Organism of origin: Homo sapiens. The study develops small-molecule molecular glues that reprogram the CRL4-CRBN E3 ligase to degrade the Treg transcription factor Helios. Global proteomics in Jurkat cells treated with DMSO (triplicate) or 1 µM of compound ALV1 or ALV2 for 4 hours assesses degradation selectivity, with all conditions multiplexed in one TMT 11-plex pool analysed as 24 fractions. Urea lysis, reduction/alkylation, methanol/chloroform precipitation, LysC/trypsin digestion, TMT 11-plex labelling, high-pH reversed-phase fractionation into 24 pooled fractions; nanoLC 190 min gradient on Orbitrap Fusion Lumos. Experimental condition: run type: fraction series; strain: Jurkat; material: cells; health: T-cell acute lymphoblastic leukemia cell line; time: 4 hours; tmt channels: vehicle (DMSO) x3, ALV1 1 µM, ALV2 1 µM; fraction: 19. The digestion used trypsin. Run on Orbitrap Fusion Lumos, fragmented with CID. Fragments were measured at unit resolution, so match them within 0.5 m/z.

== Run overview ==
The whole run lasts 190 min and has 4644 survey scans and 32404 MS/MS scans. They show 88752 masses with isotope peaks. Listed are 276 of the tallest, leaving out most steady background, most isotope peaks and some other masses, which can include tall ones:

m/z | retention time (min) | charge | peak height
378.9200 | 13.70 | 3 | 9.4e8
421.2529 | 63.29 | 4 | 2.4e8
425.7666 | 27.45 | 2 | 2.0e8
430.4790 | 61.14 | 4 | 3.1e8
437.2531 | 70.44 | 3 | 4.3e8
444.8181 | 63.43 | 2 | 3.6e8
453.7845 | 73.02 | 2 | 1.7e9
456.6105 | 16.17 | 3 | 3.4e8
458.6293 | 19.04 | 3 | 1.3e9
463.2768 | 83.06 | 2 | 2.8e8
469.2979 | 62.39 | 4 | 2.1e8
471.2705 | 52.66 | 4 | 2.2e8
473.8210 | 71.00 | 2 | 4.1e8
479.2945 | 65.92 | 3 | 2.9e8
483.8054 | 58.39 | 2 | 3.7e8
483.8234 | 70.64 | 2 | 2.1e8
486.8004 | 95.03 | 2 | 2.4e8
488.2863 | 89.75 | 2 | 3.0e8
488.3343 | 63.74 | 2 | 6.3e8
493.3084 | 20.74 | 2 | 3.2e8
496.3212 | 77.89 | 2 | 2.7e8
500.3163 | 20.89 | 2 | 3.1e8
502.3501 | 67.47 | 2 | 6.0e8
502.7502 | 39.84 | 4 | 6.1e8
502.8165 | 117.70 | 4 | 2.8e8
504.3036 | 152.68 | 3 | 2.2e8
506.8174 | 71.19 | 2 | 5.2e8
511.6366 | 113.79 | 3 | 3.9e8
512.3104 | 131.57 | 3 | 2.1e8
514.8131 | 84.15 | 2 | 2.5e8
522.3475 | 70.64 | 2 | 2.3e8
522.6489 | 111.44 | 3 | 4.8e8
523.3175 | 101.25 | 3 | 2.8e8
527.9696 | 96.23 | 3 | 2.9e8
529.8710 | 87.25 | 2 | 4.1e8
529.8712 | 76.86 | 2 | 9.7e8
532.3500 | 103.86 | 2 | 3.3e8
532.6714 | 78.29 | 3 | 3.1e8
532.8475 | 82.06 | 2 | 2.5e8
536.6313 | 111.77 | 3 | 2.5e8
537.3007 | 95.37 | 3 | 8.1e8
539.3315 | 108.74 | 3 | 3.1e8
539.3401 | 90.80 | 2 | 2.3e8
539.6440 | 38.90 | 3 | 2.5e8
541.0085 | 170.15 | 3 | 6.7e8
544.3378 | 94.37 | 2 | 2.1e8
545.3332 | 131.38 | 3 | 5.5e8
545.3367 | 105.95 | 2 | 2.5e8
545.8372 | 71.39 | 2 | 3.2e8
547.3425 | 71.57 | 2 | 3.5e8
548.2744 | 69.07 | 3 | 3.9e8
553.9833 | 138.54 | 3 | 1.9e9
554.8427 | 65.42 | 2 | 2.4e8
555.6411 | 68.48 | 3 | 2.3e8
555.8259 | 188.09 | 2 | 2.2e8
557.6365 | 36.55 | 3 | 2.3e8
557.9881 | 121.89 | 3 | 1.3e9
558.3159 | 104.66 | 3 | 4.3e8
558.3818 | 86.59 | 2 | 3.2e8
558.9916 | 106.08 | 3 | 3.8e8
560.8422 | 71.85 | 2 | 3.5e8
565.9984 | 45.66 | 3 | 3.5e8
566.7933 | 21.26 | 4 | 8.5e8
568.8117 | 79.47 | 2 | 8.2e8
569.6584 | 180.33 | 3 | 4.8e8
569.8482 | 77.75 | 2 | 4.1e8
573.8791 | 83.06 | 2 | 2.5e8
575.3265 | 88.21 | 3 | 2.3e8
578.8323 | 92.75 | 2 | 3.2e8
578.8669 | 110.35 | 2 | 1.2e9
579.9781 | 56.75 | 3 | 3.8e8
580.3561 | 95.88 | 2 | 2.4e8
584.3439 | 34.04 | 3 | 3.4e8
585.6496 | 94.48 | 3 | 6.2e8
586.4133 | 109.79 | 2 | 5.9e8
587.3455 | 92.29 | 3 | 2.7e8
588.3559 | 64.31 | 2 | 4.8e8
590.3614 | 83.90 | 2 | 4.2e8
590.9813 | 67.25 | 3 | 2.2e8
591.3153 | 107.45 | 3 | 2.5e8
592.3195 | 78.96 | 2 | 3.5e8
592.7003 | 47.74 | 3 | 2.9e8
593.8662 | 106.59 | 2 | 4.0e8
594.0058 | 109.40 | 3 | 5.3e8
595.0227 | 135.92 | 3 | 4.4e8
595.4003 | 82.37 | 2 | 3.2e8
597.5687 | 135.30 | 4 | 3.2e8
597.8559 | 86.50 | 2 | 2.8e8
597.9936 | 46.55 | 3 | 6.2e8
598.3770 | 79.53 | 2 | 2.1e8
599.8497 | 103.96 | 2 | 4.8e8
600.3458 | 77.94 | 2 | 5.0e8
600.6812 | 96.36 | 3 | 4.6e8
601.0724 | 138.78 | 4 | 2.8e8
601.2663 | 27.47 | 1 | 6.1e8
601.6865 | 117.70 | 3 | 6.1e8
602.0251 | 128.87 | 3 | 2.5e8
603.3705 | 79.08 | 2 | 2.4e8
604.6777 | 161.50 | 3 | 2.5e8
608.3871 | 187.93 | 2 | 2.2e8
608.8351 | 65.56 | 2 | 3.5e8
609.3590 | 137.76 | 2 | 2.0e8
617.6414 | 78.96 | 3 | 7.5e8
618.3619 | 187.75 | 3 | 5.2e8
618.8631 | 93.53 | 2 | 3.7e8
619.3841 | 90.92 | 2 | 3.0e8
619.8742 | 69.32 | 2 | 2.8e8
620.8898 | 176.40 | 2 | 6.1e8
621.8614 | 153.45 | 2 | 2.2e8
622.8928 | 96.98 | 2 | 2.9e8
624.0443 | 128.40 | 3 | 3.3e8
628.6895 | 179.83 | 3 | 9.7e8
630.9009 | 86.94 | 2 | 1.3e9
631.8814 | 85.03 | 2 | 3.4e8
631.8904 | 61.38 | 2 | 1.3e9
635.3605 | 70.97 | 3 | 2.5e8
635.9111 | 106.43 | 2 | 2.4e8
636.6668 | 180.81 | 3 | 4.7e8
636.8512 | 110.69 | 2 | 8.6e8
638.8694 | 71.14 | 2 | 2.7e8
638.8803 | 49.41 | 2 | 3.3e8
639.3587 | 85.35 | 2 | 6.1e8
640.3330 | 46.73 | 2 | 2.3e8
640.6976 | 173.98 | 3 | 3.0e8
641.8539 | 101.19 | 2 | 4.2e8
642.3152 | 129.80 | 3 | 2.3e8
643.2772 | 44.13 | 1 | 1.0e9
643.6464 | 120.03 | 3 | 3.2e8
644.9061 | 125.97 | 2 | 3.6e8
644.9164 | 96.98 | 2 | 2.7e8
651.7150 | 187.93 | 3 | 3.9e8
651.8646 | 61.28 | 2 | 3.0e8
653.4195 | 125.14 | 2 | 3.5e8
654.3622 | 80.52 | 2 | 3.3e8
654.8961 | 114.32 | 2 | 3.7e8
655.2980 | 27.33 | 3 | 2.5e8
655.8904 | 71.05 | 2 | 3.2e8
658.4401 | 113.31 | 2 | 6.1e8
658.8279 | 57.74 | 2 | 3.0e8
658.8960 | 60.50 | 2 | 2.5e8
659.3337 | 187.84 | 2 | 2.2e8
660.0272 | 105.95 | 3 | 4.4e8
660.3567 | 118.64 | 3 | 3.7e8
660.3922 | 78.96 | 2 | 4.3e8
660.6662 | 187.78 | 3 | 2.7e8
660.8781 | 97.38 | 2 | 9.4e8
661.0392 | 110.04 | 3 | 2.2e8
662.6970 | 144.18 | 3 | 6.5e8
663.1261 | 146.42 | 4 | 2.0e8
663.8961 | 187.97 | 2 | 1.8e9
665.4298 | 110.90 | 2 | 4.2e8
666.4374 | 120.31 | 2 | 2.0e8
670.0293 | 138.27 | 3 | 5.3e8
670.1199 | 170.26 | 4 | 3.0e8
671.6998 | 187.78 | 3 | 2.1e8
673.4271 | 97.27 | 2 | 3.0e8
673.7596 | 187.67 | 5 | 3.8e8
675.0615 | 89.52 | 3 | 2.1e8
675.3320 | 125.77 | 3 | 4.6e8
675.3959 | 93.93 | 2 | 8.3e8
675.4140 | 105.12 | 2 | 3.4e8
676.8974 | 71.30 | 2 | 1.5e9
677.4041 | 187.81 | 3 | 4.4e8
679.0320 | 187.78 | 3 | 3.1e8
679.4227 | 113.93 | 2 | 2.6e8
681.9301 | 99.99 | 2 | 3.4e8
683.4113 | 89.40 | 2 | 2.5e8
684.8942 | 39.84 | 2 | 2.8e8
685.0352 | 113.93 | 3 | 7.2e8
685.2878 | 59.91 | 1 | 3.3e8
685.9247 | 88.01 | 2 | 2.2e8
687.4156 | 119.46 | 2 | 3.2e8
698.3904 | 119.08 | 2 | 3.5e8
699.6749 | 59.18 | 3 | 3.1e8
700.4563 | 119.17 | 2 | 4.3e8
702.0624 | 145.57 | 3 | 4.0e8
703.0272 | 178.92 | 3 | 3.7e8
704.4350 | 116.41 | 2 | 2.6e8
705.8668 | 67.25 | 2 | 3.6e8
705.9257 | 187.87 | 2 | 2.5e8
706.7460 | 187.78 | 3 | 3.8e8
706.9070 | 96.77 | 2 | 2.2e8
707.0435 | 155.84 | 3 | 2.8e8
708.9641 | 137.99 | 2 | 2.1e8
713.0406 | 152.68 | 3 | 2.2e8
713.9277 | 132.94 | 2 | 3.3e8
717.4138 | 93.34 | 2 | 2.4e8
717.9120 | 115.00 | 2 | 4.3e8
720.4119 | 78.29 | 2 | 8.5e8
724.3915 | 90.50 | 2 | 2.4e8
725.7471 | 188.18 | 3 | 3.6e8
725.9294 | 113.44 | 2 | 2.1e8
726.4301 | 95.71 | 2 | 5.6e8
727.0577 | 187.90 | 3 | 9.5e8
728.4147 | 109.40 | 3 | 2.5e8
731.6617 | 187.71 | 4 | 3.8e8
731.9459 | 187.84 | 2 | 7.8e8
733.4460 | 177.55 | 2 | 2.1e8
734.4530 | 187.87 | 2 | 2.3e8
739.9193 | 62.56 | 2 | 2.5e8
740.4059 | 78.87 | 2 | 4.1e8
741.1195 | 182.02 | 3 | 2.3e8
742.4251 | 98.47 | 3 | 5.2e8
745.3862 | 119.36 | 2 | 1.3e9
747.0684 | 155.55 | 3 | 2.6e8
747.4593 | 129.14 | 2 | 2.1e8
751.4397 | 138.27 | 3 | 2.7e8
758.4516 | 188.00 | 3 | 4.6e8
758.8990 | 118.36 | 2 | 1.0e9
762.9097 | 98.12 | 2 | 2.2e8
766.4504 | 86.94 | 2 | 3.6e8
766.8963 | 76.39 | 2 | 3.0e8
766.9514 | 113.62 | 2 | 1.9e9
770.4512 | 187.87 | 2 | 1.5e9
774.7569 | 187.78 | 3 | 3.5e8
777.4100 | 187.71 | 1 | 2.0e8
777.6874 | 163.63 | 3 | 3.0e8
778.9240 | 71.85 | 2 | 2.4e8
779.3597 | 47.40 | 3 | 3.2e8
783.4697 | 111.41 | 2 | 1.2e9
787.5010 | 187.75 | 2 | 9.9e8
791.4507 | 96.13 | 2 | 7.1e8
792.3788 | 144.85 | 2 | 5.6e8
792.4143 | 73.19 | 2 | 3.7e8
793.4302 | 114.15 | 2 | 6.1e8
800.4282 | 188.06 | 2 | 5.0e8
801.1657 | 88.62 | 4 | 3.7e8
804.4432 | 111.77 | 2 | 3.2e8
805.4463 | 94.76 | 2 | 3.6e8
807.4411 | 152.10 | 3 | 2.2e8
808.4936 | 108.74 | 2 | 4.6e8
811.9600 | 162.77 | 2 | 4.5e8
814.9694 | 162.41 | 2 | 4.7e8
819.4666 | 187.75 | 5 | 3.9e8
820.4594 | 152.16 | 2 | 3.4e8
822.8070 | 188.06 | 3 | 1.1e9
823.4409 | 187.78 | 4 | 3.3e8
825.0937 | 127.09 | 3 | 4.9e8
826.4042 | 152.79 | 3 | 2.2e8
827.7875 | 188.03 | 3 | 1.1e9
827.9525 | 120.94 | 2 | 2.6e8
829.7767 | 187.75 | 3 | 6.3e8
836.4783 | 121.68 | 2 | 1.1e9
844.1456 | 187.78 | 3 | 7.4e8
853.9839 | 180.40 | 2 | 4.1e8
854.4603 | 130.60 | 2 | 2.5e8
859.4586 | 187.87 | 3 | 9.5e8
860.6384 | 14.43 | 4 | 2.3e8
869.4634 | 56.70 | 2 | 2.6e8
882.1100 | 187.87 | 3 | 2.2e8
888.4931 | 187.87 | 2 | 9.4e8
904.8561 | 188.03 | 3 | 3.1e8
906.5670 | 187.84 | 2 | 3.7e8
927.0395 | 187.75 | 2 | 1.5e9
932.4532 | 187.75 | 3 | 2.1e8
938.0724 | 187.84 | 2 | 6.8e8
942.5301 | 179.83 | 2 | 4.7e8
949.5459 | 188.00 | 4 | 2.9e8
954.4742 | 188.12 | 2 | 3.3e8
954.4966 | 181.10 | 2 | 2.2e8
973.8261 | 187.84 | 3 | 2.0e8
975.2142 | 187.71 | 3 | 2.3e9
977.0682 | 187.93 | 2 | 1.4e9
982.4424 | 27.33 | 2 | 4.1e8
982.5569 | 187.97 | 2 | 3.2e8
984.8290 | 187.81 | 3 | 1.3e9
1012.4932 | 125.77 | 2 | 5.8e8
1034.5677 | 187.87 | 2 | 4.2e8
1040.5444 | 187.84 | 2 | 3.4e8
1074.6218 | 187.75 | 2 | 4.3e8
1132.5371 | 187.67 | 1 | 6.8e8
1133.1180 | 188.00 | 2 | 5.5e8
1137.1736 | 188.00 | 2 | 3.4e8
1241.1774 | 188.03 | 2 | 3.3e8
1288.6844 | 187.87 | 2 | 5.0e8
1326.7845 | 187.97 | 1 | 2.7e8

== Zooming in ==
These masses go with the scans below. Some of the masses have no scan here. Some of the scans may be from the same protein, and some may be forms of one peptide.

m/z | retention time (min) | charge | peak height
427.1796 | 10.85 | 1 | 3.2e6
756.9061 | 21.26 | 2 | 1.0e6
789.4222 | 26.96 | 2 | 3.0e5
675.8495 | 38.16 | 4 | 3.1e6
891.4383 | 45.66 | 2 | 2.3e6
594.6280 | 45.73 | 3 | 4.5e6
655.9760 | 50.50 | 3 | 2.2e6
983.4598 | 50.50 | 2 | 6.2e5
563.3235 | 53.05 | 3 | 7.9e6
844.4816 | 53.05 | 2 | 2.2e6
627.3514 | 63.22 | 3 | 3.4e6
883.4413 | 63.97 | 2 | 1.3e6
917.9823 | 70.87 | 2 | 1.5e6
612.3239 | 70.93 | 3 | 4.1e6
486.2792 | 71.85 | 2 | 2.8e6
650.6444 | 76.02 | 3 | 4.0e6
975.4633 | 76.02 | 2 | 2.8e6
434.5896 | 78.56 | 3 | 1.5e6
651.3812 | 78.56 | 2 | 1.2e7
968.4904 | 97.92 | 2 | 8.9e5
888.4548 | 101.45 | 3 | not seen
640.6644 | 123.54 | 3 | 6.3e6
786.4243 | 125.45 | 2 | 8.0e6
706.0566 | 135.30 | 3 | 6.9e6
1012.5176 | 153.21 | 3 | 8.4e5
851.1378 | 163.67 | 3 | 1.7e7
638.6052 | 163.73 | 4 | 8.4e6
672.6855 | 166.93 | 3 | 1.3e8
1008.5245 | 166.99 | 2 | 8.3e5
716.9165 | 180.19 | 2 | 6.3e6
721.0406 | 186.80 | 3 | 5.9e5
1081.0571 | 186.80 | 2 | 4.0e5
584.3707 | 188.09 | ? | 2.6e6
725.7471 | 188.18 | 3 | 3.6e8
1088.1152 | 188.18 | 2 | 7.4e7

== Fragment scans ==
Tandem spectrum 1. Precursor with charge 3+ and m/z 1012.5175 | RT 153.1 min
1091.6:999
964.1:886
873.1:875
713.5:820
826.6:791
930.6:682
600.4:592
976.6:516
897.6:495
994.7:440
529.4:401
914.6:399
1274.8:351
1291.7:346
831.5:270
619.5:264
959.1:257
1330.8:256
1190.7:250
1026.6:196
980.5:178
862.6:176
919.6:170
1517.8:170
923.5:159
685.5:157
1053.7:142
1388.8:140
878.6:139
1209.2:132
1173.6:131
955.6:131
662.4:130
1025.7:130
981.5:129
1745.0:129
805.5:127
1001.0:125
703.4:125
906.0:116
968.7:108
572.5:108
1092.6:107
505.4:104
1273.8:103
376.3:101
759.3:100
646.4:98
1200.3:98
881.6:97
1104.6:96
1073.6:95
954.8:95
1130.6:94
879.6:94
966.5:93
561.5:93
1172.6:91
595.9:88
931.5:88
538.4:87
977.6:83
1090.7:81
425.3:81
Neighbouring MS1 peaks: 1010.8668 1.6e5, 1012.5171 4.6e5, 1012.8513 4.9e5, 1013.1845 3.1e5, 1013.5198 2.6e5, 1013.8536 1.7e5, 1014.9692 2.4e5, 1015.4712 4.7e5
Fragment matches: y1 = 376.3, y2 = 505.4, y3 = 619.5, y4 = 805.5, y5 = 862.6, y6 = 919.6, y7 = 976.6, y8 = 1091.6, y9 = 1190.7, y9++ = 595.9, y10 = 1291.7, y10++ = 646.4, y14++ = 881.6, y16++ = 966.5, y18++ = 1053.7, b5 = 703.4, b6 = 831.5, b7 = 930.6, b9 = 1104.6, b11 = 1274.8, b12 = 1388.8, b13 = 1517.8, b15 = 1745.0, b15++ = 873.1, b16++ = 923.5, b22++ = 1209.2, b24++ = 1330.8, y8-H2O = 1073.6, y9-H2O = 1172.6, y9-NH3 = 1173.6, y10-H2O = 1273.8, b5-H2O = 685.5, b16-H2O++ = 914.6, b17-H2O++ = 964.1, b22-H2O++ = 1200.3, b7 isotope = 931.5, y7 isotope = 977.6, y8 isotope = 1092.6
Matches:
1) [TMT6plex]-GDSTLQVSSGLNENLTVN[Deamidated]GGGWNEK[TMT6plex] - very strong

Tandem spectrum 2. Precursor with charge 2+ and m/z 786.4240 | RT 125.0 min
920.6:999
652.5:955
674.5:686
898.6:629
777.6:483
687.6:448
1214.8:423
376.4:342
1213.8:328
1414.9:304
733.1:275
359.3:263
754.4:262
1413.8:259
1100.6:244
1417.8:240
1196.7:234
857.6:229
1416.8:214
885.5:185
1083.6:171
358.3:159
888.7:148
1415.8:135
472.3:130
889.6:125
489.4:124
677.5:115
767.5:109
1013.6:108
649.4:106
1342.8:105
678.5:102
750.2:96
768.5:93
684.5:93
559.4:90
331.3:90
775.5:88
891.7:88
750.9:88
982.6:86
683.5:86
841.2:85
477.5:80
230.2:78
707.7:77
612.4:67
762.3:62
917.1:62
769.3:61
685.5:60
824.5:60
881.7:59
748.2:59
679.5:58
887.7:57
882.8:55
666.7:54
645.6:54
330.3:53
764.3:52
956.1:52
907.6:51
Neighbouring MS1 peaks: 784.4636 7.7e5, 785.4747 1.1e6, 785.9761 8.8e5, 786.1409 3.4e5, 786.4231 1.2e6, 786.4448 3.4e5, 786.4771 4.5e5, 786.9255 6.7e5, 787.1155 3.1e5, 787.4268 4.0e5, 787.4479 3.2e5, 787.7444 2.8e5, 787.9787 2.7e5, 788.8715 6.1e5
Fragment matches: y1 = 376.4, y2 = 489.4, y3 = 652.5, y4 = 767.5, y5 = 898.6, y6 = 1013.6, y7 = 1100.6, y8 = 1213.8, b1 = 359.3, b2 = 472.3, b3 = 559.4, b4 = 674.5, b6 = 920.6, b7 = 1083.6, b8 = 1196.7, y1-H2O = 358.3, y5-NH3 = 881.7, a1 = 331.3, precursor-H2O++ = 777.6
Matches:
1) [TMT6plex]-ELSDMDYLK[TMT6plex] - very strong

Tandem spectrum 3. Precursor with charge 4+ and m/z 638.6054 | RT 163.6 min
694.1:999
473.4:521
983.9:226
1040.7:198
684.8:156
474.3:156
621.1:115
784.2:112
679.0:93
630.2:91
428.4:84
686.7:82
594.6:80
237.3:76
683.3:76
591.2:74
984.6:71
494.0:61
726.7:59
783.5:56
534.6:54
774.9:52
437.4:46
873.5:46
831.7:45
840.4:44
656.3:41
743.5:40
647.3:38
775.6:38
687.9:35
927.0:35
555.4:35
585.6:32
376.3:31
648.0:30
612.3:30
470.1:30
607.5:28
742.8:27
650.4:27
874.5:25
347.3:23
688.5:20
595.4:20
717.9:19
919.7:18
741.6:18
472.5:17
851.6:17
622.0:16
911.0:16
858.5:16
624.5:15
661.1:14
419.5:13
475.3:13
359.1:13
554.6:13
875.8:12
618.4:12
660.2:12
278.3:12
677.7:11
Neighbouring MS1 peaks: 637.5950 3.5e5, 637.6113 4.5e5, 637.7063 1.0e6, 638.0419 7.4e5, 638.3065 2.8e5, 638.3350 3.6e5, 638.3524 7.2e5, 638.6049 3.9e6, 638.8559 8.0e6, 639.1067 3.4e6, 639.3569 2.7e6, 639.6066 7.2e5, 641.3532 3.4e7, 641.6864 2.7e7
Fragment matches: y1 = 376.3, y2 = 473.4, y2++ = 237.3, y9++ = 647.3, y11++ = 726.7, y12++ = 783.5, b3 = 555.4, b6 = 873.5, b9++ = 594.6, b10++ = 630.2, b11++ = 686.7, b16++ = 983.9, b10-H2O++ = 621.1, a2 or b6-H2O++ = 428.4, y2 isotope = 474.3, b6 isotope = 874.5
Matches:
1) [TMT6plex]-EPVC[Carbamidomethyl]SALNSAILETHNLPK[TMT6plex] - very strong

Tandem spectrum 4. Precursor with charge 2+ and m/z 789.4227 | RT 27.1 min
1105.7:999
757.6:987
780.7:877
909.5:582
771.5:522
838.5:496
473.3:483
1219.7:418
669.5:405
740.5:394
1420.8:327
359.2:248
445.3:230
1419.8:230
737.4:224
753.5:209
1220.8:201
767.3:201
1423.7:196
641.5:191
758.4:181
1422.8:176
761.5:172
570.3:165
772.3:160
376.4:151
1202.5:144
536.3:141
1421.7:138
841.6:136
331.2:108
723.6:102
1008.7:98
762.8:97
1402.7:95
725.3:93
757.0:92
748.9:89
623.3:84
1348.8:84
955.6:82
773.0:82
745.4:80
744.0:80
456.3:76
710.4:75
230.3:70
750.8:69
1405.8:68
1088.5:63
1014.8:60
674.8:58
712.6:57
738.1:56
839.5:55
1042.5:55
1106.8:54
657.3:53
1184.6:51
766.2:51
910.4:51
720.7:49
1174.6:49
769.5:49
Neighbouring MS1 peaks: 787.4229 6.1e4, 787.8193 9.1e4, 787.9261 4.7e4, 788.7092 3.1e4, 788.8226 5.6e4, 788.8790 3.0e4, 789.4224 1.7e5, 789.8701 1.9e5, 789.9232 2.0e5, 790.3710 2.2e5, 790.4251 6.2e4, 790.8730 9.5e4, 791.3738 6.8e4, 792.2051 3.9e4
Fragment matches: y1 = 376.4, y2 = 536.3, y3 = 623.3, y4 = 737.4, y5 = 838.5, y6 = 909.5, y7 = 1008.7, y8 = 1105.7, y9 = 1219.7, b1 = 359.2, b2 = 473.3, b3 = 570.3, b4 = 669.5, b5 = 740.5, b6 = 841.6, b7 = 955.6, b8 = 1042.5, y8-NH3 = 1088.5, b2-NH3 = 456.3, b9-H2O = 1184.6, a1 = 331.2, a2 = 445.3, a4 = 641.5, a5 = 712.6, a9 = 1174.6, precursor-H2O++ = 780.7, y5 isotope = 839.5, y6 isotope = 910.4, y8 isotope = 1106.8, y9 isotope = 1220.8
Matches:
1) [TMT6plex]-ENPVATNSC[Carbamidomethyl]K[TMT6plex] - very strong

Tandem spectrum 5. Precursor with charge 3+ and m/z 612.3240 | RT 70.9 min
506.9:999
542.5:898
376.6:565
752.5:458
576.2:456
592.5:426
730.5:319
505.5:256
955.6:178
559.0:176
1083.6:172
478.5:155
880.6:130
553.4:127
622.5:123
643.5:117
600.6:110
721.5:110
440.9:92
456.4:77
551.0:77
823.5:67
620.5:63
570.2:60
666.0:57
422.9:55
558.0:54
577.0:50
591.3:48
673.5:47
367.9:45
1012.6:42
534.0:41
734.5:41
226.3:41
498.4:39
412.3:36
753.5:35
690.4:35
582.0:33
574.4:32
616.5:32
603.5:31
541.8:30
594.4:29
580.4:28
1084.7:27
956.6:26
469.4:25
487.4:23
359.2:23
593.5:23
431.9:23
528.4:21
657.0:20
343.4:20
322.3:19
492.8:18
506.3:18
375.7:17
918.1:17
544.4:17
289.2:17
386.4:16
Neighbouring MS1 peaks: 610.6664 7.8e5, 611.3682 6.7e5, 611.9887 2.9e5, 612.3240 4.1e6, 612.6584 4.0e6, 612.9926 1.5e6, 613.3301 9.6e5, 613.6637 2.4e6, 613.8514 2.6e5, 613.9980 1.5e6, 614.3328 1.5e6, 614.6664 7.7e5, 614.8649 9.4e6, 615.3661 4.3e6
Fragment matches: y2 = 505.5, y3 = 592.5, y4 = 752.5, y5 = 823.5, y5++ = 412.3, y6 = 880.6, y6++ = 440.9, y8++ = 553.4, y9++ = 582.0, y11++ = 690.4, b1 = 343.4, b2 = 456.4, b3 = 616.5, b4 = 673.5, b7 = 955.6, b7++ = 478.5, b8 = 1012.6, b8++ = 506.9, b9 = 1083.6, b9++ = 542.5, b10++ = 622.5, b11++ = 666.0, y2-H2O = 487.4, y3-H2O = 574.4, y4-H2O = 734.5, y6-H2O++ = 431.9, b7-H2O++ = 469.4, b12-H2O++ = 721.5, b5 or b12++ = 730.5, y2 isotope = 506.3, y3 isotope = 593.5, y4 isotope = 753.5, b7 isotope = 956.6, b9 isotope = 1084.7
Matches:
1) [TMT6plex]-LLC[Carbamidomethyl]GGPQGAC[Carbamidomethyl]SEK[TMT6plex] - very strong

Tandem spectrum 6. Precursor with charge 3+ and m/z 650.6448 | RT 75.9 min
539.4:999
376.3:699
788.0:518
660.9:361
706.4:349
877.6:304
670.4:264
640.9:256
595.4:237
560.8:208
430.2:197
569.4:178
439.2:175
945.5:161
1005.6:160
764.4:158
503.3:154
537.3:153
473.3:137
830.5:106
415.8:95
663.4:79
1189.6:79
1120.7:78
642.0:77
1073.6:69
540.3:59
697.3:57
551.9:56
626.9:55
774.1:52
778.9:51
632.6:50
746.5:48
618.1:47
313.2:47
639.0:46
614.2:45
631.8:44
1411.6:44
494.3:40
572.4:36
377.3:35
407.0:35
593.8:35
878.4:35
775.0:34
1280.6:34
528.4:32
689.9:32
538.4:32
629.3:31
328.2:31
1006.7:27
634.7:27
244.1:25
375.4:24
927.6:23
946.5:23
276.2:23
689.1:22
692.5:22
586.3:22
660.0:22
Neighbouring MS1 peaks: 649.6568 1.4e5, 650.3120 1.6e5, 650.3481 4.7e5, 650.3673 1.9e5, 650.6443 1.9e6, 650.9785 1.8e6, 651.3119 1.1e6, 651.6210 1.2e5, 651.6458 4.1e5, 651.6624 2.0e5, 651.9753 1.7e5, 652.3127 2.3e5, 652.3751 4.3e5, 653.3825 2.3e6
Fragment matches: y1 = 376.3, y2 = 539.4, y3 = 670.4, y4 = 830.5, y4++ = 415.8, y5 = 945.5, y5++ = 473.3, y6 = 1073.6, y6++ = 537.3, y7++ = 593.8, b3 = 503.3, b4 = 663.4, b5 = 764.4, b6 = 877.6, b6++ = 439.2, b7 = 1005.6, b8 = 1120.7, b8++ = 560.8, b9 = 1280.6, b9++ = 640.9, b10 = 1411.6, b10++ = 706.4, b11++ = 788.0, y5-H2O = 927.6, y6-H2O++ = 528.4, b5-H2O = 746.5, b6-H2O++ = 430.2, b7-H2O++ = 494.3, b8-H2O++ = 551.9, b9-H2O++ = 631.8, b10-H2O++ = 697.3, b11-H2O++ = 778.9, y1 isotope = 377.3, y2 isotope = 540.3, b6 isotope = 878.4, y5 isotope = 946.5, b7 isotope = 1006.7
Matches:
1) [TMT6plex]-DGTC[Carbamidomethyl]TLQDC[Carbamidomethyl]MYK[TMT6plex] - very strong

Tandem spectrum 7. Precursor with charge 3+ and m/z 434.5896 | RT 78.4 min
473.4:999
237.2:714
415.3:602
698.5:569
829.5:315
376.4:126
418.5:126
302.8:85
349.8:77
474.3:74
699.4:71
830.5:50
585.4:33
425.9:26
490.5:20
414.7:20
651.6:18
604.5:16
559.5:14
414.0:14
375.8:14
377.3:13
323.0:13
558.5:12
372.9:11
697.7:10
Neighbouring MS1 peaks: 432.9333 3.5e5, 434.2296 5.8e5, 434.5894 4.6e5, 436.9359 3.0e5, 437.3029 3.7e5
Fragment matches: y1 = 376.4, y2 = 473.4, y2++ = 237.2, y3 = 604.5, y3++ = 302.8, b3 = 585.4, b4 = 698.5, b4++ = 349.8, b5 = 829.5, b5++ = 415.3, y1 isotope = 377.3, y2 isotope = 474.3, b4 isotope = 699.4, b5 isotope = 830.5
Matches:
1) [TMT6plex]-EPELMPK[TMT6plex] - strong

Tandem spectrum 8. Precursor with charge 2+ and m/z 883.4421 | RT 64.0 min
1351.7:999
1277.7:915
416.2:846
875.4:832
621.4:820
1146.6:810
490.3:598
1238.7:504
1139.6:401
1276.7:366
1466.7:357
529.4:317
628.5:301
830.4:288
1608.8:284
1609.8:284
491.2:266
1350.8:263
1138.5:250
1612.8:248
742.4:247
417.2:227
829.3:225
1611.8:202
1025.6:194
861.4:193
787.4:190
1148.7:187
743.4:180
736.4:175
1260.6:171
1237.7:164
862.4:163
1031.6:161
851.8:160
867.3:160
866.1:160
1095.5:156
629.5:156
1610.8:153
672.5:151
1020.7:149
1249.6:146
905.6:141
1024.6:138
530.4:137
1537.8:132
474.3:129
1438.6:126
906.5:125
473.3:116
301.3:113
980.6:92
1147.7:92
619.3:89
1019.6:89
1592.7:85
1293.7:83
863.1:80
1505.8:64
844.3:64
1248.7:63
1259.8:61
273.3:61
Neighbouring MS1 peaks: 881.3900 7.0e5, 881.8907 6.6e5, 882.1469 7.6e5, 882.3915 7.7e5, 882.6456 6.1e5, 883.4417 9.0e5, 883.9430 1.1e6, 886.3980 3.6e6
Fragment matches: y4 = 490.3, y5 = 619.3, y7 = 861.4, y8 = 1024.6, y9 = 1138.5, y10 = 1237.7, y11 = 1350.8, b1 = 301.3, b2 = 416.2, b3 = 529.4, b4 = 628.5, b5 = 742.4, b6 = 905.6, b7 = 1019.6, b9 = 1276.7, y4-NH3 = 473.3, y7-NH3 = 844.3, b9-NH3 = 1259.8, a1 = 273.3, a9 = 1248.7, precursor-NH3++ = 875.4, b2 isotope = 417.2, y4 isotope = 491.2, b3 isotope = 530.4, b4 isotope = 629.5
Matches:
1) [TMT6plex]-ADIVNYNQEPMSR - very strong

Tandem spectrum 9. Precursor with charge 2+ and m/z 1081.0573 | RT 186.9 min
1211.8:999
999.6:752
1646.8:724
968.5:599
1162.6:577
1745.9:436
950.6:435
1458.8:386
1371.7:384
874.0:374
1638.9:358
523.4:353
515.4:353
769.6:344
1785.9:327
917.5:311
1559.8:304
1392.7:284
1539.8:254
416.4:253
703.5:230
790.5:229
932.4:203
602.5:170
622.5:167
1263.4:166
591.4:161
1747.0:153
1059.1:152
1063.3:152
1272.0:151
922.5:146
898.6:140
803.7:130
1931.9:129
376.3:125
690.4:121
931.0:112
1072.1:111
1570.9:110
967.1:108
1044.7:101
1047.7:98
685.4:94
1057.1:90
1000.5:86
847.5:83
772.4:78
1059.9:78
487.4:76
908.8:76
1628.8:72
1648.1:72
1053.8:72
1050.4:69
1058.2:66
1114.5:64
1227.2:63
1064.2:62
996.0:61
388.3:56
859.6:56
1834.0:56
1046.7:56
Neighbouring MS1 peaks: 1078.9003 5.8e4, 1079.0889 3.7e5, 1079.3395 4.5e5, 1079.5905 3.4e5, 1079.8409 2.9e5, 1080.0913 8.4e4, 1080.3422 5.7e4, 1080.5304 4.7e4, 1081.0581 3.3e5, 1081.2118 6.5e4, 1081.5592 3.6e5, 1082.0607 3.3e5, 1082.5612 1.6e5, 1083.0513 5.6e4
Fragment matches: y1 = 376.3, y2 = 523.4, y3 = 622.5, y4 = 769.6, y5 = 898.6, y6 = 999.6, y7 = 1114.5, y8 = 1211.8, y9 = 1371.7, y10 = 1458.8, y11 = 1559.8, y12 = 1646.8, y13 = 1745.9, b1 = 416.4, b2 = 515.4, b3 = 602.5, b4 = 703.5, b5 = 790.5, b6 = 950.6, b7 = 1047.7, b8 = 1162.6, b10 = 1392.7, b11 = 1539.8, b12 = 1638.9, b13 = 1785.9, y12-H2O = 1628.8, b4-H2O = 685.4, b5-H2O = 772.4, b6-H2O = 932.4, a1 = 388.3, a2 = 487.4, a6 = 922.5, precursor-H2O++ = 1072.1, y6 isotope = 1000.5, y13 isotope = 1747.0
Matches:
1) [TMT6plex]-WVSTSC[Carbamidomethyl]PDTEFVFK[TMT6plex] - very strong

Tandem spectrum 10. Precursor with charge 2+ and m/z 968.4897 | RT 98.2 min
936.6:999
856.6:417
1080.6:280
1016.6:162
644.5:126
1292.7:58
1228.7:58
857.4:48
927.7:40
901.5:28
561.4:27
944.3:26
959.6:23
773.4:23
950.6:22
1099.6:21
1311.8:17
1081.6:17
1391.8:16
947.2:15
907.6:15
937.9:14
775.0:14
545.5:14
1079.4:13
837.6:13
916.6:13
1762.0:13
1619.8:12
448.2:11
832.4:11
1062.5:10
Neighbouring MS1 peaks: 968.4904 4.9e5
Fragment matches: y5 = 545.5, y6 = 644.5, y8 = 856.6, y10 = 1099.6, y11 = 1228.7, b3 = 561.4, b7 = 1080.6, b9 = 1292.7, b14 = 1762.0, precursor-H2O++ = 959.6, y8 isotope = 857.4
Matches:
1) [TMT6plex]-SMLM[Oxidation]EQDPDVAVTVR - very strong

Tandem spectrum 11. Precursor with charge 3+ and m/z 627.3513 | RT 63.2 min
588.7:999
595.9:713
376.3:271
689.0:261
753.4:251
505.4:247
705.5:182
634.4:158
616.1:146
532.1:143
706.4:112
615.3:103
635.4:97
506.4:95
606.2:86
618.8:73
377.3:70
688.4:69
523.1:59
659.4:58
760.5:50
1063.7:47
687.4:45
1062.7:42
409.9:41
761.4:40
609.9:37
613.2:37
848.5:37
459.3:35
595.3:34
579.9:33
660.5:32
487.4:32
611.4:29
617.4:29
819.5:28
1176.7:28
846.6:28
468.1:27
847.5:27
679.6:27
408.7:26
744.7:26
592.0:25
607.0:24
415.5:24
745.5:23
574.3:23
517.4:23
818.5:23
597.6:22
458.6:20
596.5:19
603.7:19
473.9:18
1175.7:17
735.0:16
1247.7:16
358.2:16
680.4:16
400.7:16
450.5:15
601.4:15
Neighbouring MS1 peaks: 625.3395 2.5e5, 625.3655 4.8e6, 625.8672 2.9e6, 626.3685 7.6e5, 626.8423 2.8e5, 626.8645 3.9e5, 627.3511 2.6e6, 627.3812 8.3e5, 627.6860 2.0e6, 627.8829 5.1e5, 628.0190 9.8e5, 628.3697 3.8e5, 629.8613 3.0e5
Fragment matches: y1 = 376.3, y2 = 505.4, y3 = 634.4, y4 = 705.5, y5 = 818.5, y7++ = 517.4, y9++ = 611.4, b2 = 459.3, b4 = 659.4, b5 = 760.5, b8 = 1062.7, b8++ = 532.1, b9 = 1175.7, b9++ = 588.7, y2-H2O = 487.4, y3-NH3 = 617.4, y4-H2O = 687.4, b10-H2O++ or b10-NH3++ = 615.3, y1 isotope = 377.3, y2 isotope = 506.4, b4 isotope = 660.5
Matches:
1) [TMT6plex]-QTSLTSSQLAEEK[TMT6plex] - very strong

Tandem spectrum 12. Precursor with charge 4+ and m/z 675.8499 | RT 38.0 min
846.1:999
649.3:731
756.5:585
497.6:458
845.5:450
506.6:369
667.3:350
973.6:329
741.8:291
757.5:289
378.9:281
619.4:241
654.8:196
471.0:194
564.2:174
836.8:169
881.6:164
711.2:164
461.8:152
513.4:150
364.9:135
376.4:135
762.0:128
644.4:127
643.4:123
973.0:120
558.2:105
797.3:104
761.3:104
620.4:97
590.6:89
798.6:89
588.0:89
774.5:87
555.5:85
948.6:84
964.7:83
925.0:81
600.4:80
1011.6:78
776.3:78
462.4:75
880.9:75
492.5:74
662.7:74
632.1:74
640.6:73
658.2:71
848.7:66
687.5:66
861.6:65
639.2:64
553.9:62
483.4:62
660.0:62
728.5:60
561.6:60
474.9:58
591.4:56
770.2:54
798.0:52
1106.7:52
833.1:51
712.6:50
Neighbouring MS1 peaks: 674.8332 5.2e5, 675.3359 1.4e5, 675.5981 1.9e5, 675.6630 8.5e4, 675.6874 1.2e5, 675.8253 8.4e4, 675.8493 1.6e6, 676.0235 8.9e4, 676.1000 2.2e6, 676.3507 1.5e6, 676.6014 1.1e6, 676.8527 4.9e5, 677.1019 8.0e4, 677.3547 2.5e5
Fragment matches: y1 = 376.4, y2 = 513.4, y3 = 600.4, y4 = 687.5, y5 = 774.5, y6 = 861.6, y7 = 948.6, y7++ = 474.9, y9 = 1106.7, y9++ = 553.9, y12++ = 667.3, y13++ = 711.2, y14++ = 761.3, y15++ = 797.3, y16++ = 845.5, y16+++ = 564.2, y17++ = 880.9, y17+++ = 588.0, y19++ = 973.0, y19+++ = 649.3, b4 = 619.4, b5 = 756.5, b5++ = 378.9, b7++ = 471.0, b8 = 1011.6, b8++ = 506.6, b10++ = 590.6, b14++ = 741.8, b15++ = 798.0, a5 = 728.5, b4 isotope = 620.4, b5 isotope = 757.5
Matches:
1) [TMT6plex]-GQGFHPSAPATSGGLSASSSSSHK[TMT6plex] - very strong

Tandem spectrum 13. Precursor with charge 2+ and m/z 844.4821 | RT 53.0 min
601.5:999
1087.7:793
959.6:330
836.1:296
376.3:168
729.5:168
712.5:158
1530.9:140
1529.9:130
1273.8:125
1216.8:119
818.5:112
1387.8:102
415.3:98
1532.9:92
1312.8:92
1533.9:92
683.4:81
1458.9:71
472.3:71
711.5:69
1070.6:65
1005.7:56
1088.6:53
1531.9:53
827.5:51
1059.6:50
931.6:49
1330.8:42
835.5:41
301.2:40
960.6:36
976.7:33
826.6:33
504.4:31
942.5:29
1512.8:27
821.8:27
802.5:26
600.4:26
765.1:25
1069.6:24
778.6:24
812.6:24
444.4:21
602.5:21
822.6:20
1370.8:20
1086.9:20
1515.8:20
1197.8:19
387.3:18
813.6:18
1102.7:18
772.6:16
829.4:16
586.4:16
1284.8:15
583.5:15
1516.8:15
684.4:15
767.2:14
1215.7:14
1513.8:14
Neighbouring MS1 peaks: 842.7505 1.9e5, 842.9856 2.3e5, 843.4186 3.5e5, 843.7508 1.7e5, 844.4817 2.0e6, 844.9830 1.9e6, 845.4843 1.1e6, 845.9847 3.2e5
Fragment matches: y1 = 376.3, y2 = 504.4, y3 = 601.5, y4 = 729.5, y6 = 1005.7, y8 = 1216.8, y9 = 1273.8, y10 = 1387.8, b1 = 301.2, b2 = 415.3, b3 = 472.3, b5 = 683.4, b7 = 959.6, b8 = 1087.7, b10 = 1312.8, y3-H2O = 583.5, y4-H2O = 711.5, y4-NH3 = 712.5, y7-NH3 = 1102.7, y10-NH3 = 1370.8, b7-NH3 = 942.5, b8-H2O = 1069.6, b8-NH3 = 1070.6, a3 = 444.4, a6 = 818.5, a7 = 931.6, a8 = 1059.6, precursor-H2O++ = 835.5, y3 isotope = 602.5, b5 isotope = 684.4, b7 isotope = 960.6, b8 isotope = 1088.6
Matches:
1) [TMT6plex]-ANGPNYIQPQK[TMT6plex] - very strong

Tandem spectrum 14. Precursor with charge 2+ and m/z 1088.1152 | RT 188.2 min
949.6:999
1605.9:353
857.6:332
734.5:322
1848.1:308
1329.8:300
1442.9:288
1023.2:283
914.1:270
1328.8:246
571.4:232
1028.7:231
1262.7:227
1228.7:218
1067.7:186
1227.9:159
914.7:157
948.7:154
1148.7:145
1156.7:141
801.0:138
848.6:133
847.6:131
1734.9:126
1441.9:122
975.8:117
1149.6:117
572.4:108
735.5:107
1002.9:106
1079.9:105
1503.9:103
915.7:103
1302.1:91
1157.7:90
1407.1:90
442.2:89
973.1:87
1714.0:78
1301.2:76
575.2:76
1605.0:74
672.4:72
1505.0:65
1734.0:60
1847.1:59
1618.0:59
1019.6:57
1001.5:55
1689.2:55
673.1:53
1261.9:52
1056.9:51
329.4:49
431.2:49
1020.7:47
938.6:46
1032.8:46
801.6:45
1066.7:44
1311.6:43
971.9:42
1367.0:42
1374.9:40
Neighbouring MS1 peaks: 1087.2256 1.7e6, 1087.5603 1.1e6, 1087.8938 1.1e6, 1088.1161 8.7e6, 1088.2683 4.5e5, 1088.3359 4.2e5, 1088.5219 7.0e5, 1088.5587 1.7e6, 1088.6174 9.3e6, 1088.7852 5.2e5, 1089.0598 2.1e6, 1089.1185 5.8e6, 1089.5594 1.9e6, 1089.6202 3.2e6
Fragment matches: y4 = 431.2, y7 = 672.4, y8 = 801.6, y9 = 914.7, y11 = 1156.7, y12 = 1227.9, y13 = 1328.8, y14 = 1441.9, y15 = 1605.0, y16 = 1734.0, y17 = 1847.1, b1 = 329.4, b2 = 442.2, b3 = 571.4, b4 = 734.5, b5 = 847.6, b6 = 948.7, b7 = 1019.6, b8 = 1148.7, b9 = 1261.9, b10 = 1374.9, b11 = 1503.9, b7-H2O = 1001.5, precursor-NH3++ = 1079.9, b3 isotope = 572.4, b4 isotope = 735.5, y9 isotope = 915.7, b7 isotope = 1020.7, b8 isotope = 1149.6, y11 isotope = 1157.7, b11 isotope = 1505.0
Matches:
1) [TMT6plex]-VLEYLTAEILELAGNAAR - very strong

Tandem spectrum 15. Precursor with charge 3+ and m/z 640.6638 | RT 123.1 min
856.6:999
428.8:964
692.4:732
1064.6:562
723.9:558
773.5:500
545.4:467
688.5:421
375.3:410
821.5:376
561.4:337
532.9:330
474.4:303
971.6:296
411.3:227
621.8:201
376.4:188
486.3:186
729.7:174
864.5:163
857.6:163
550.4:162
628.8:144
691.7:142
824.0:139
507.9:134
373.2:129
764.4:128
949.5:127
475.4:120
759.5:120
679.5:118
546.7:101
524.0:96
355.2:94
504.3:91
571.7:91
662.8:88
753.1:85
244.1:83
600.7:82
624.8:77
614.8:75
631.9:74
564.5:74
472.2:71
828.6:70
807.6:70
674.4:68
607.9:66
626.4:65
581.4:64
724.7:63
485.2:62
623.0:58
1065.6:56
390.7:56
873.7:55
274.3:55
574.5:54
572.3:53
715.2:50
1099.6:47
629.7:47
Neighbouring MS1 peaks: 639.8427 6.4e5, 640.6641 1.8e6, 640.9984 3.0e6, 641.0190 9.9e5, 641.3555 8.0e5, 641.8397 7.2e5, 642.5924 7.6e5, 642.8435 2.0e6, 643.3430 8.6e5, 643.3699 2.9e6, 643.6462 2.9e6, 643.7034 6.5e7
Compared with scan 10, the neutral mass is about 16.00 Da lighter. The peaks in common include scan 10's b3, y5, y8 and y10. Shifted by that mass: that scan's b7 to 1064.6.
Fragment matches: y2 = 274.3, y3 = 375.3, y4 = 474.4, y5 = 545.4, y7 = 759.5, y8 = 856.6, y8++ = 428.8, y9 = 971.6, y9++ = 486.3, y10 = 1099.6, y10++ = 550.4, y11++ = 614.8, b3 = 561.4, b4 = 692.4, b5 = 821.5, b5++ = 411.3, b6 = 949.5, b7 = 1064.6, b7++ = 532.9, b8++ = 581.4, b10++ = 688.5, b11++ = 723.9, b12++ = 773.5, b13++ = 824.0, b14++ = 873.7, y6-H2O = 626.4, b4-H2O = 674.4, b7-H2O++ = 524.0, b8-H2O++ = 572.3, b10-H2O++ = 679.5, b14-H2O++ = 864.5, y4 isotope = 475.4, y8 isotope = 857.6, b7 isotope = 1065.6
Matches:
1) [TMT6plex]-SMLMEQDPDVAVTVR - very strong

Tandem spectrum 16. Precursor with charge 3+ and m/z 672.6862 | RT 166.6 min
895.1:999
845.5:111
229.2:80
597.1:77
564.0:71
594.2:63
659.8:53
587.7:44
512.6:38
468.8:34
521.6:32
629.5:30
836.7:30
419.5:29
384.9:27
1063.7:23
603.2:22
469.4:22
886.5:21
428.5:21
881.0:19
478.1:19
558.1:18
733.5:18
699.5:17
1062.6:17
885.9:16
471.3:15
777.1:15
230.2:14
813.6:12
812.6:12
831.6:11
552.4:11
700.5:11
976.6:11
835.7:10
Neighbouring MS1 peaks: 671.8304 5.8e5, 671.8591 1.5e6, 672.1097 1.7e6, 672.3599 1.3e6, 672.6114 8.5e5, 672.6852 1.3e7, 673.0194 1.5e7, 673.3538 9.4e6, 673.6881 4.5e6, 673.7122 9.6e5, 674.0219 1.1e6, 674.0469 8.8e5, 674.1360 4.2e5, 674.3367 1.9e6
Fragment matches: y2 = 229.2, b5++ = 384.9, b6++ = 428.5, b8++ = 521.6, b9++ = 603.2, b10++ = 659.8
Matches:
1) [TMT6plex]-THNGESVSYLFSHVPL - very strong

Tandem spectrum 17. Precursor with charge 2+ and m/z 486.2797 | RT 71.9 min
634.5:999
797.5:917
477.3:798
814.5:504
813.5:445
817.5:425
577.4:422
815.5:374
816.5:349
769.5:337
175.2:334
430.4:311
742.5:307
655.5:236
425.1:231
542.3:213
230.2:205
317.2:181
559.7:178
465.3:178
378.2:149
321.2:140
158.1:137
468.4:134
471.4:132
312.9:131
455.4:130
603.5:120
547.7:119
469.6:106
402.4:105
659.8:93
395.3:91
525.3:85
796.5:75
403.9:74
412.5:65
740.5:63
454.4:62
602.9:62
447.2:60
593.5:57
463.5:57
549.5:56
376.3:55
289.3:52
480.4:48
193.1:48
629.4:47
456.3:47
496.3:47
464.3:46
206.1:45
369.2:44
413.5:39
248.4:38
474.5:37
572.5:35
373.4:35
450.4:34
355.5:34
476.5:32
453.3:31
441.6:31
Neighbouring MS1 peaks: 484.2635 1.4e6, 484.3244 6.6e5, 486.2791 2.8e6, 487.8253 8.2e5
Fragment matches: -
Matches: no reliable match

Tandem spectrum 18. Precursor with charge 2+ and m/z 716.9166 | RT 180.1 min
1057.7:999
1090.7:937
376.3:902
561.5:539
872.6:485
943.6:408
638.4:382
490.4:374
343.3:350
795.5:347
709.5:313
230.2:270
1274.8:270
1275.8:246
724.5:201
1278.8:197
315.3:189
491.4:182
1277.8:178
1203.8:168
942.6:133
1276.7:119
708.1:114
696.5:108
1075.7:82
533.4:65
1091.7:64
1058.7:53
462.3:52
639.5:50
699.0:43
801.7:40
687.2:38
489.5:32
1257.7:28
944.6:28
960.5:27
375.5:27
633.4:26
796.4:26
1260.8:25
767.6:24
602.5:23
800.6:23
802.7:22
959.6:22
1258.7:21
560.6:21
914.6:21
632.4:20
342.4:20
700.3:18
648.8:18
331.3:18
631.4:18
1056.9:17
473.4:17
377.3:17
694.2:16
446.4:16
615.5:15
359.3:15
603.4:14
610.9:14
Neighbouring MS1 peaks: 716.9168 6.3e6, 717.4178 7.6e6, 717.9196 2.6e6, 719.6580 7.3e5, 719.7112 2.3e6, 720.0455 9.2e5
Fragment matches: y1 = 376.3, y2 = 491.4, y3 = 638.4, y4 = 709.5, y5 = 872.6, y6 = 943.6, y7 = 1090.7, b1 = 343.3, b2 = 490.4, b3 = 561.5, b4 = 724.5, b5 = 795.5, b6 = 942.6, b7 = 1057.7, y1-NH3 = 359.3, a1 = 315.3, a2 = 462.3, a3 = 533.4, a4 = 696.5, a5 = 767.6, a6 = 914.6, precursor-H2O++ = 708.1, y1 isotope = 377.3, y3 isotope = 639.5, b5 isotope = 796.4, y6 isotope = 944.6, b7 isotope = 1058.7, y7 isotope = 1091.7
Matches:
1) [TMT6plex]-IFAYAFDK[TMT6plex] - very strong

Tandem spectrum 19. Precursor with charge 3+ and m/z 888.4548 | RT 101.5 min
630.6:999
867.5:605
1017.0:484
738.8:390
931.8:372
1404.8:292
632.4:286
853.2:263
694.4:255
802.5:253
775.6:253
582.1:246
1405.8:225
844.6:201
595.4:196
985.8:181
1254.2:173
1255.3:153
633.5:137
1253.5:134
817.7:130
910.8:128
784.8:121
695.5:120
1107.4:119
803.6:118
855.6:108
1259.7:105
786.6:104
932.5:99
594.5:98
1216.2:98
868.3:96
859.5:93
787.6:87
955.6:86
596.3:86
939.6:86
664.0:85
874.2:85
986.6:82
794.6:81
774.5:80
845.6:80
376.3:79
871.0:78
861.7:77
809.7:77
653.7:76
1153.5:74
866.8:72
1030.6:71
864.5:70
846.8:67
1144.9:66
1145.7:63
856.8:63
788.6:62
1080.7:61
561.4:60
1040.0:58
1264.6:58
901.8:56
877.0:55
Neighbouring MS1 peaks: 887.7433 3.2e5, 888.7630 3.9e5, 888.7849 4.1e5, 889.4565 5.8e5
Fragment matches: y1 = 376.3, y4 = 561.4, y5 = 632.4, y7 = 844.6, y9 = 1030.6, y12 = 1404.8, y15++ = 931.8, b5 = 802.5, b8 = 1259.7, b8++ = 630.6, b11++ = 817.7, b13++ = 910.8, b15++ = 1017.0, b17++ = 1080.7, a5 = 774.5, y5 isotope = 633.5, b5 isotope = 803.6, y7 isotope = 845.6, y12 isotope = 1405.8
Matches:
1) [TMT6plex]-ENISEWRN[Deamidated]C[Carbamidomethyl]TIVSPDAGGAK[TMT6plex] - weak
2) [TMT6plex]-EN[Deamidated]ISEWRNC[Carbamidomethyl]TIVSPDAGGAK[TMT6plex] - very weak
3) [TMT6plex]-ENISEWR[Deamidated]NC[Carbamidomethyl]TIVSPDAGGAK[TMT6plex] - very weak
Positional isomers that this scan does not fully resolve.

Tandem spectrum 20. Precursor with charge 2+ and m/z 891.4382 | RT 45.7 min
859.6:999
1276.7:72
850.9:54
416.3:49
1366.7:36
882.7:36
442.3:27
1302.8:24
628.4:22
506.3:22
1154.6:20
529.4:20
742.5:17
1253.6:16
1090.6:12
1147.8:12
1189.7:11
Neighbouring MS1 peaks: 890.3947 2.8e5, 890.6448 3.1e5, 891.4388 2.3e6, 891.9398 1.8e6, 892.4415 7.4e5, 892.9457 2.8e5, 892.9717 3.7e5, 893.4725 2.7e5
Relative to scan 8, this peptide measures about 15.99 Da heavier. Shared peaks include scan 8's b2, b3, b4, b5 and b9. Moved by the same mass: that scan's y4 to 506.3, y9 to 1154.6, y10 to 1253.6, y11 to 1366.7.
Fragment matches: y4 = 506.3, y9 = 1154.6, y10 = 1253.6, y11 = 1366.7, b2 = 416.3, b3 = 529.4, b4 = 628.4, b5 = 742.5, b8 = 1147.8, b9 = 1276.7, precursor-H2O++ = 882.7
Matches:
1) [TMT6plex]-ADIVNYNQEPM[Oxidation]SR - very strong

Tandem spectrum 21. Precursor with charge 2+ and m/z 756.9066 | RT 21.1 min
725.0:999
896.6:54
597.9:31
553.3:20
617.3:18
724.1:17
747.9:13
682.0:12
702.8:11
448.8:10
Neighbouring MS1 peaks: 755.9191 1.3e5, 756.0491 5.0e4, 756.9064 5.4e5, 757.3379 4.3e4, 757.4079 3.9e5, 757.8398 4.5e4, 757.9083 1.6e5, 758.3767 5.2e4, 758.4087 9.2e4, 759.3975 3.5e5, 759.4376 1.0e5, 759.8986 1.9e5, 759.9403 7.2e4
Fragment matches: y7 = 896.6, y10++ = 597.9
Matches:
1) [Acetyl]-M[Oxidation]EAARPPPTAGK[TMT6plex] - strong

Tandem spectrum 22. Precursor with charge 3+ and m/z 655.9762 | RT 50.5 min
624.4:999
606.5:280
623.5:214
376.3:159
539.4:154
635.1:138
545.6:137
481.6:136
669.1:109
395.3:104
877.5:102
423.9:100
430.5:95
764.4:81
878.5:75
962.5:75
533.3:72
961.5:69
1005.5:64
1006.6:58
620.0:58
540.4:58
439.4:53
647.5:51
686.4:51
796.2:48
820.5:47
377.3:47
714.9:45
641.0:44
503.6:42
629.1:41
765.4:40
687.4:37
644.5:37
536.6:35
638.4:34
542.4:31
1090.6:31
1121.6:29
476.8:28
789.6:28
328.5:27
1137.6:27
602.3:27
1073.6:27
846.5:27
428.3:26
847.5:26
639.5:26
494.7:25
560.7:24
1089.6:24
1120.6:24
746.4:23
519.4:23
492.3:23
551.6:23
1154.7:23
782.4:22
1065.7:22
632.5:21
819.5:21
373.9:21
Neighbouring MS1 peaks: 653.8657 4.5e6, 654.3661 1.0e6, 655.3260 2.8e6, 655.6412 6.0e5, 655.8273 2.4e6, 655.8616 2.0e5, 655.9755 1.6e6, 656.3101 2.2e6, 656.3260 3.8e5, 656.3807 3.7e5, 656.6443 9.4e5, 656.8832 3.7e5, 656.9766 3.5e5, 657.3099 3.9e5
Compared with scan 6, the neutral mass is about 15.99 Da heavier. Shared peaks include that scan's b5, b6, b7, b8, y1 and y2. Shifted by that mass, divided by the ion's charge: scan 6's y3 to 686.4, y4 to 846.5, y4++ to 423.9, y5 to 961.5, y5++ to 481.6.
Fragment matches: y1 = 376.3, y2 = 539.4, y3 = 686.4, y4 = 846.5, y4++ = 423.9, y5 = 961.5, y5++ = 481.6, y6 = 1089.6, y6++ = 545.6, b5 = 764.4, b6 = 877.5, b7 = 1005.5, b8 = 1120.6, b5-H2O = 746.4, b6-H2O++ = 430.5, y1 isotope = 377.3, y2 isotope = 540.4, b5 isotope = 765.4
Matches:
1) [TMT6plex]-DGTC[Carbamidomethyl]TLQDC[Carbamidomethyl]M[Oxidation]YK[TMT6plex] - very strong

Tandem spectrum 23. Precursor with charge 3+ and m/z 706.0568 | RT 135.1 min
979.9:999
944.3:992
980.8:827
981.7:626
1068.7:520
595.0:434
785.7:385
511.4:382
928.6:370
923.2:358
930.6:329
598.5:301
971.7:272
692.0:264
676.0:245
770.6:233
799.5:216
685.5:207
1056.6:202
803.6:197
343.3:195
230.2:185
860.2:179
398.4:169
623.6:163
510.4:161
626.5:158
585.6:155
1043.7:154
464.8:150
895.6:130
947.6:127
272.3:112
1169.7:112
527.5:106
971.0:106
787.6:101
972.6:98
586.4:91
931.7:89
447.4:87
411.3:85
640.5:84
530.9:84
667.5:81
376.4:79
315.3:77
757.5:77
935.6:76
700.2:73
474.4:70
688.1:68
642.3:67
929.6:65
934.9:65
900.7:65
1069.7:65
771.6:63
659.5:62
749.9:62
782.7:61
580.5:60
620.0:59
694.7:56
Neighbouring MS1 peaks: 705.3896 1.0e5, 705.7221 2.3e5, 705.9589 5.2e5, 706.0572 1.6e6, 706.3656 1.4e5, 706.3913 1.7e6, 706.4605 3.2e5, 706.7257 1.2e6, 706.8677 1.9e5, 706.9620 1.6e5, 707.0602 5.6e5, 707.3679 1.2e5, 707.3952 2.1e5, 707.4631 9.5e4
Fragment matches: y2 = 272.3, y4 = 527.5, y5 = 640.5, y6 = 787.6, y7 = 947.6, y7++ = 474.4, y8++ = 530.9, y9++ = 595.0, y10++ = 659.5, y13++ = 803.6, y14++ = 860.2, y15++ = 895.6, b2 = 398.4, b3 = 511.4, b4 = 598.5, b5 = 685.5, b5++ = 343.3, b6 = 799.5, b7 = 928.6, b7++ = 464.8, b8 = 1056.6, b9 = 1169.7, b9++ = 585.6, b14++ = 923.2, b15++ = 971.7, y3-NH3 = 411.3, y4-NH3 = 510.4, y6-NH3 = 770.6, y7-NH3 = 930.6, y8-NH3 = 1043.7, b4-H2O = 580.5, b5-H2O = 667.5, a7 = 900.7, precursor-H2O+++ = 700.2, y7-NH3 isotope = 931.7
Matches:
1) [TMT6plex]-PALSSNEQLC[Carbamidomethyl]FLVRPR - very strong

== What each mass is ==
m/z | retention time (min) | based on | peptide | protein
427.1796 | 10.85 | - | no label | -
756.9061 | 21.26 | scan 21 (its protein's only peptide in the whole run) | [Acetyl]-M[Oxidation]EAARPPPTAGK[TMT6plex] | PYROXD1 (rests on one peptide)
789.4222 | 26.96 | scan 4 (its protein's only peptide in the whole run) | [TMT6plex]-ENPVATNSC[Carbamidomethyl]K[TMT6plex] | ZEB1 (rests on one peptide)
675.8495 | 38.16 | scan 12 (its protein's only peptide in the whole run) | [TMT6plex]-GQGFHPSAPATSGGLSASSSSSHK[TMT6plex] | UBN1 (rests on one peptide)
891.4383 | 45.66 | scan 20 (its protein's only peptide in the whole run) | [TMT6plex]-ADIVNYNQEPM[Oxidation]SR | RAB28 (rests on one peptide)
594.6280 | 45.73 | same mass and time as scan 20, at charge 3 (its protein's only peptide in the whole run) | [TMT6plex]-ADIVNYNQEPM[Oxidation]SR | RAB28 (rests on one peptide)
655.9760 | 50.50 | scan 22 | [TMT6plex]-DGTC[Carbamidomethyl]TLQDC[Carbamidomethyl]M[Oxidation]YK[TMT6plex] | ELL
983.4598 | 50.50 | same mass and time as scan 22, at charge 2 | [TMT6plex]-DGTC[Carbamidomethyl]TLQDC[Carbamidomethyl]M[Oxidation]YK[TMT6plex] | ELL
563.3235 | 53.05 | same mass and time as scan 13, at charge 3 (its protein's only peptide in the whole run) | [TMT6plex]-ANGPNYIQPQK[TMT6plex] | NOL8 (rests on one peptide)
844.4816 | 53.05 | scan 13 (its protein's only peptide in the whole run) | [TMT6plex]-ANGPNYIQPQK[TMT6plex] | NOL8 (rests on one peptide)
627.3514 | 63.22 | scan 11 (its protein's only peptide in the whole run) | [TMT6plex]-QTSLTSSQLAEEK[TMT6plex] | AMOTL1 (rests on one peptide)
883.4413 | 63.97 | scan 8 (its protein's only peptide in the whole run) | [TMT6plex]-ADIVNYNQEPMSR | RAB28 (rests on one peptide)
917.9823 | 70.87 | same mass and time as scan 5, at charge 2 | [TMT6plex]-LLC[Carbamidomethyl]GGPQGAC[Carbamidomethyl]SEK[TMT6plex] | MZB1
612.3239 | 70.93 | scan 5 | [TMT6plex]-LLC[Carbamidomethyl]GGPQGAC[Carbamidomethyl]SEK[TMT6plex] | MZB1
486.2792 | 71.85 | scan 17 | no label | -
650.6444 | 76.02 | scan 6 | [TMT6plex]-DGTC[Carbamidomethyl]TLQDC[Carbamidomethyl]MYK[TMT6plex] | ELL
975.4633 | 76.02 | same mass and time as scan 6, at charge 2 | [TMT6plex]-DGTC[Carbamidomethyl]TLQDC[Carbamidomethyl]MYK[TMT6plex] | ELL
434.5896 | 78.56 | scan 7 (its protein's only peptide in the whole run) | [TMT6plex]-EPELMPK[TMT6plex] | INCENP (rests on one peptide)
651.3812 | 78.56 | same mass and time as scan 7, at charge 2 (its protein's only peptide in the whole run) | [TMT6plex]-EPELMPK[TMT6plex] | INCENP (rests on one peptide)
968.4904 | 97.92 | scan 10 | [TMT6plex]-SMLM[Oxidation]EQDPDVAVTVR | NOC3L
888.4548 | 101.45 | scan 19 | [TMT6plex]-ENISEWRN[Deamidated]C[Carbamidomethyl]TIVSPDAGGAK[TMT6plex] (site uncertain) | PRPS1
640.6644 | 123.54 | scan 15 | [TMT6plex]-SMLMEQDPDVAVTVR | NOC3L
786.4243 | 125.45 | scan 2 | [TMT6plex]-ELSDMDYLK[TMT6plex] | RBM19
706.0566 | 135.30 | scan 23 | [TMT6plex]-PALSSNEQLC[Carbamidomethyl]FLVRPR | VPS33B
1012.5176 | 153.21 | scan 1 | [TMT6plex]-GDSTLQVSSGLNENLTVN[Deamidated]GGGWNEK[TMT6plex] | MTDH
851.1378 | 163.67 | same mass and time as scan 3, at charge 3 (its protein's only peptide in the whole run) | [TMT6plex]-EPVC[Carbamidomethyl]SALNSAILETHNLPK[TMT6plex] | RANBP9 (rests on one peptide)
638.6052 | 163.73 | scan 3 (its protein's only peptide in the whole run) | [TMT6plex]-EPVC[Carbamidomethyl]SALNSAILETHNLPK[TMT6plex] | RANBP9 (rests on one peptide)
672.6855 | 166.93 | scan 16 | [TMT6plex]-THNGESVSYLFSHVPL | PRPS1 (or a close relative)
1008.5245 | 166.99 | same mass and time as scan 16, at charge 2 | [TMT6plex]-THNGESVSYLFSHVPL | PRPS1 (or a close relative)
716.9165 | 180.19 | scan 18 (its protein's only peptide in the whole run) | [TMT6plex]-IFAYAFDK[TMT6plex] | ZMYND19 (rests on one peptide)
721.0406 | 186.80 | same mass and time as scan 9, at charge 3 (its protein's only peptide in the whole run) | [TMT6plex]-WVSTSC[Carbamidomethyl]PDTEFVFK[TMT6plex] | B3GNT2 (rests on one peptide)
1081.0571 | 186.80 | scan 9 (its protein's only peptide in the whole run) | [TMT6plex]-WVSTSC[Carbamidomethyl]PDTEFVFK[TMT6plex] | B3GNT2 (rests on one peptide)
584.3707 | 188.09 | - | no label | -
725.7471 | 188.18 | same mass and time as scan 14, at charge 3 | [TMT6plex]-VLEYLTAEILELAGNAAR | H2AX (or a close relative)
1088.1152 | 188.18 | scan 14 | [TMT6plex]-VLEYLTAEILELAGNAAR | H2AX (or a close relative)

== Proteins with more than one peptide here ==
- Scans 16 and 19: 2 peptides of Ribose-phosphate pyrophosphokinase 1 (PRPS1, P60891). These scans cover residues 157-176 and 303-318 of its 318 residues. 1 of the peptides could also come from a close relative.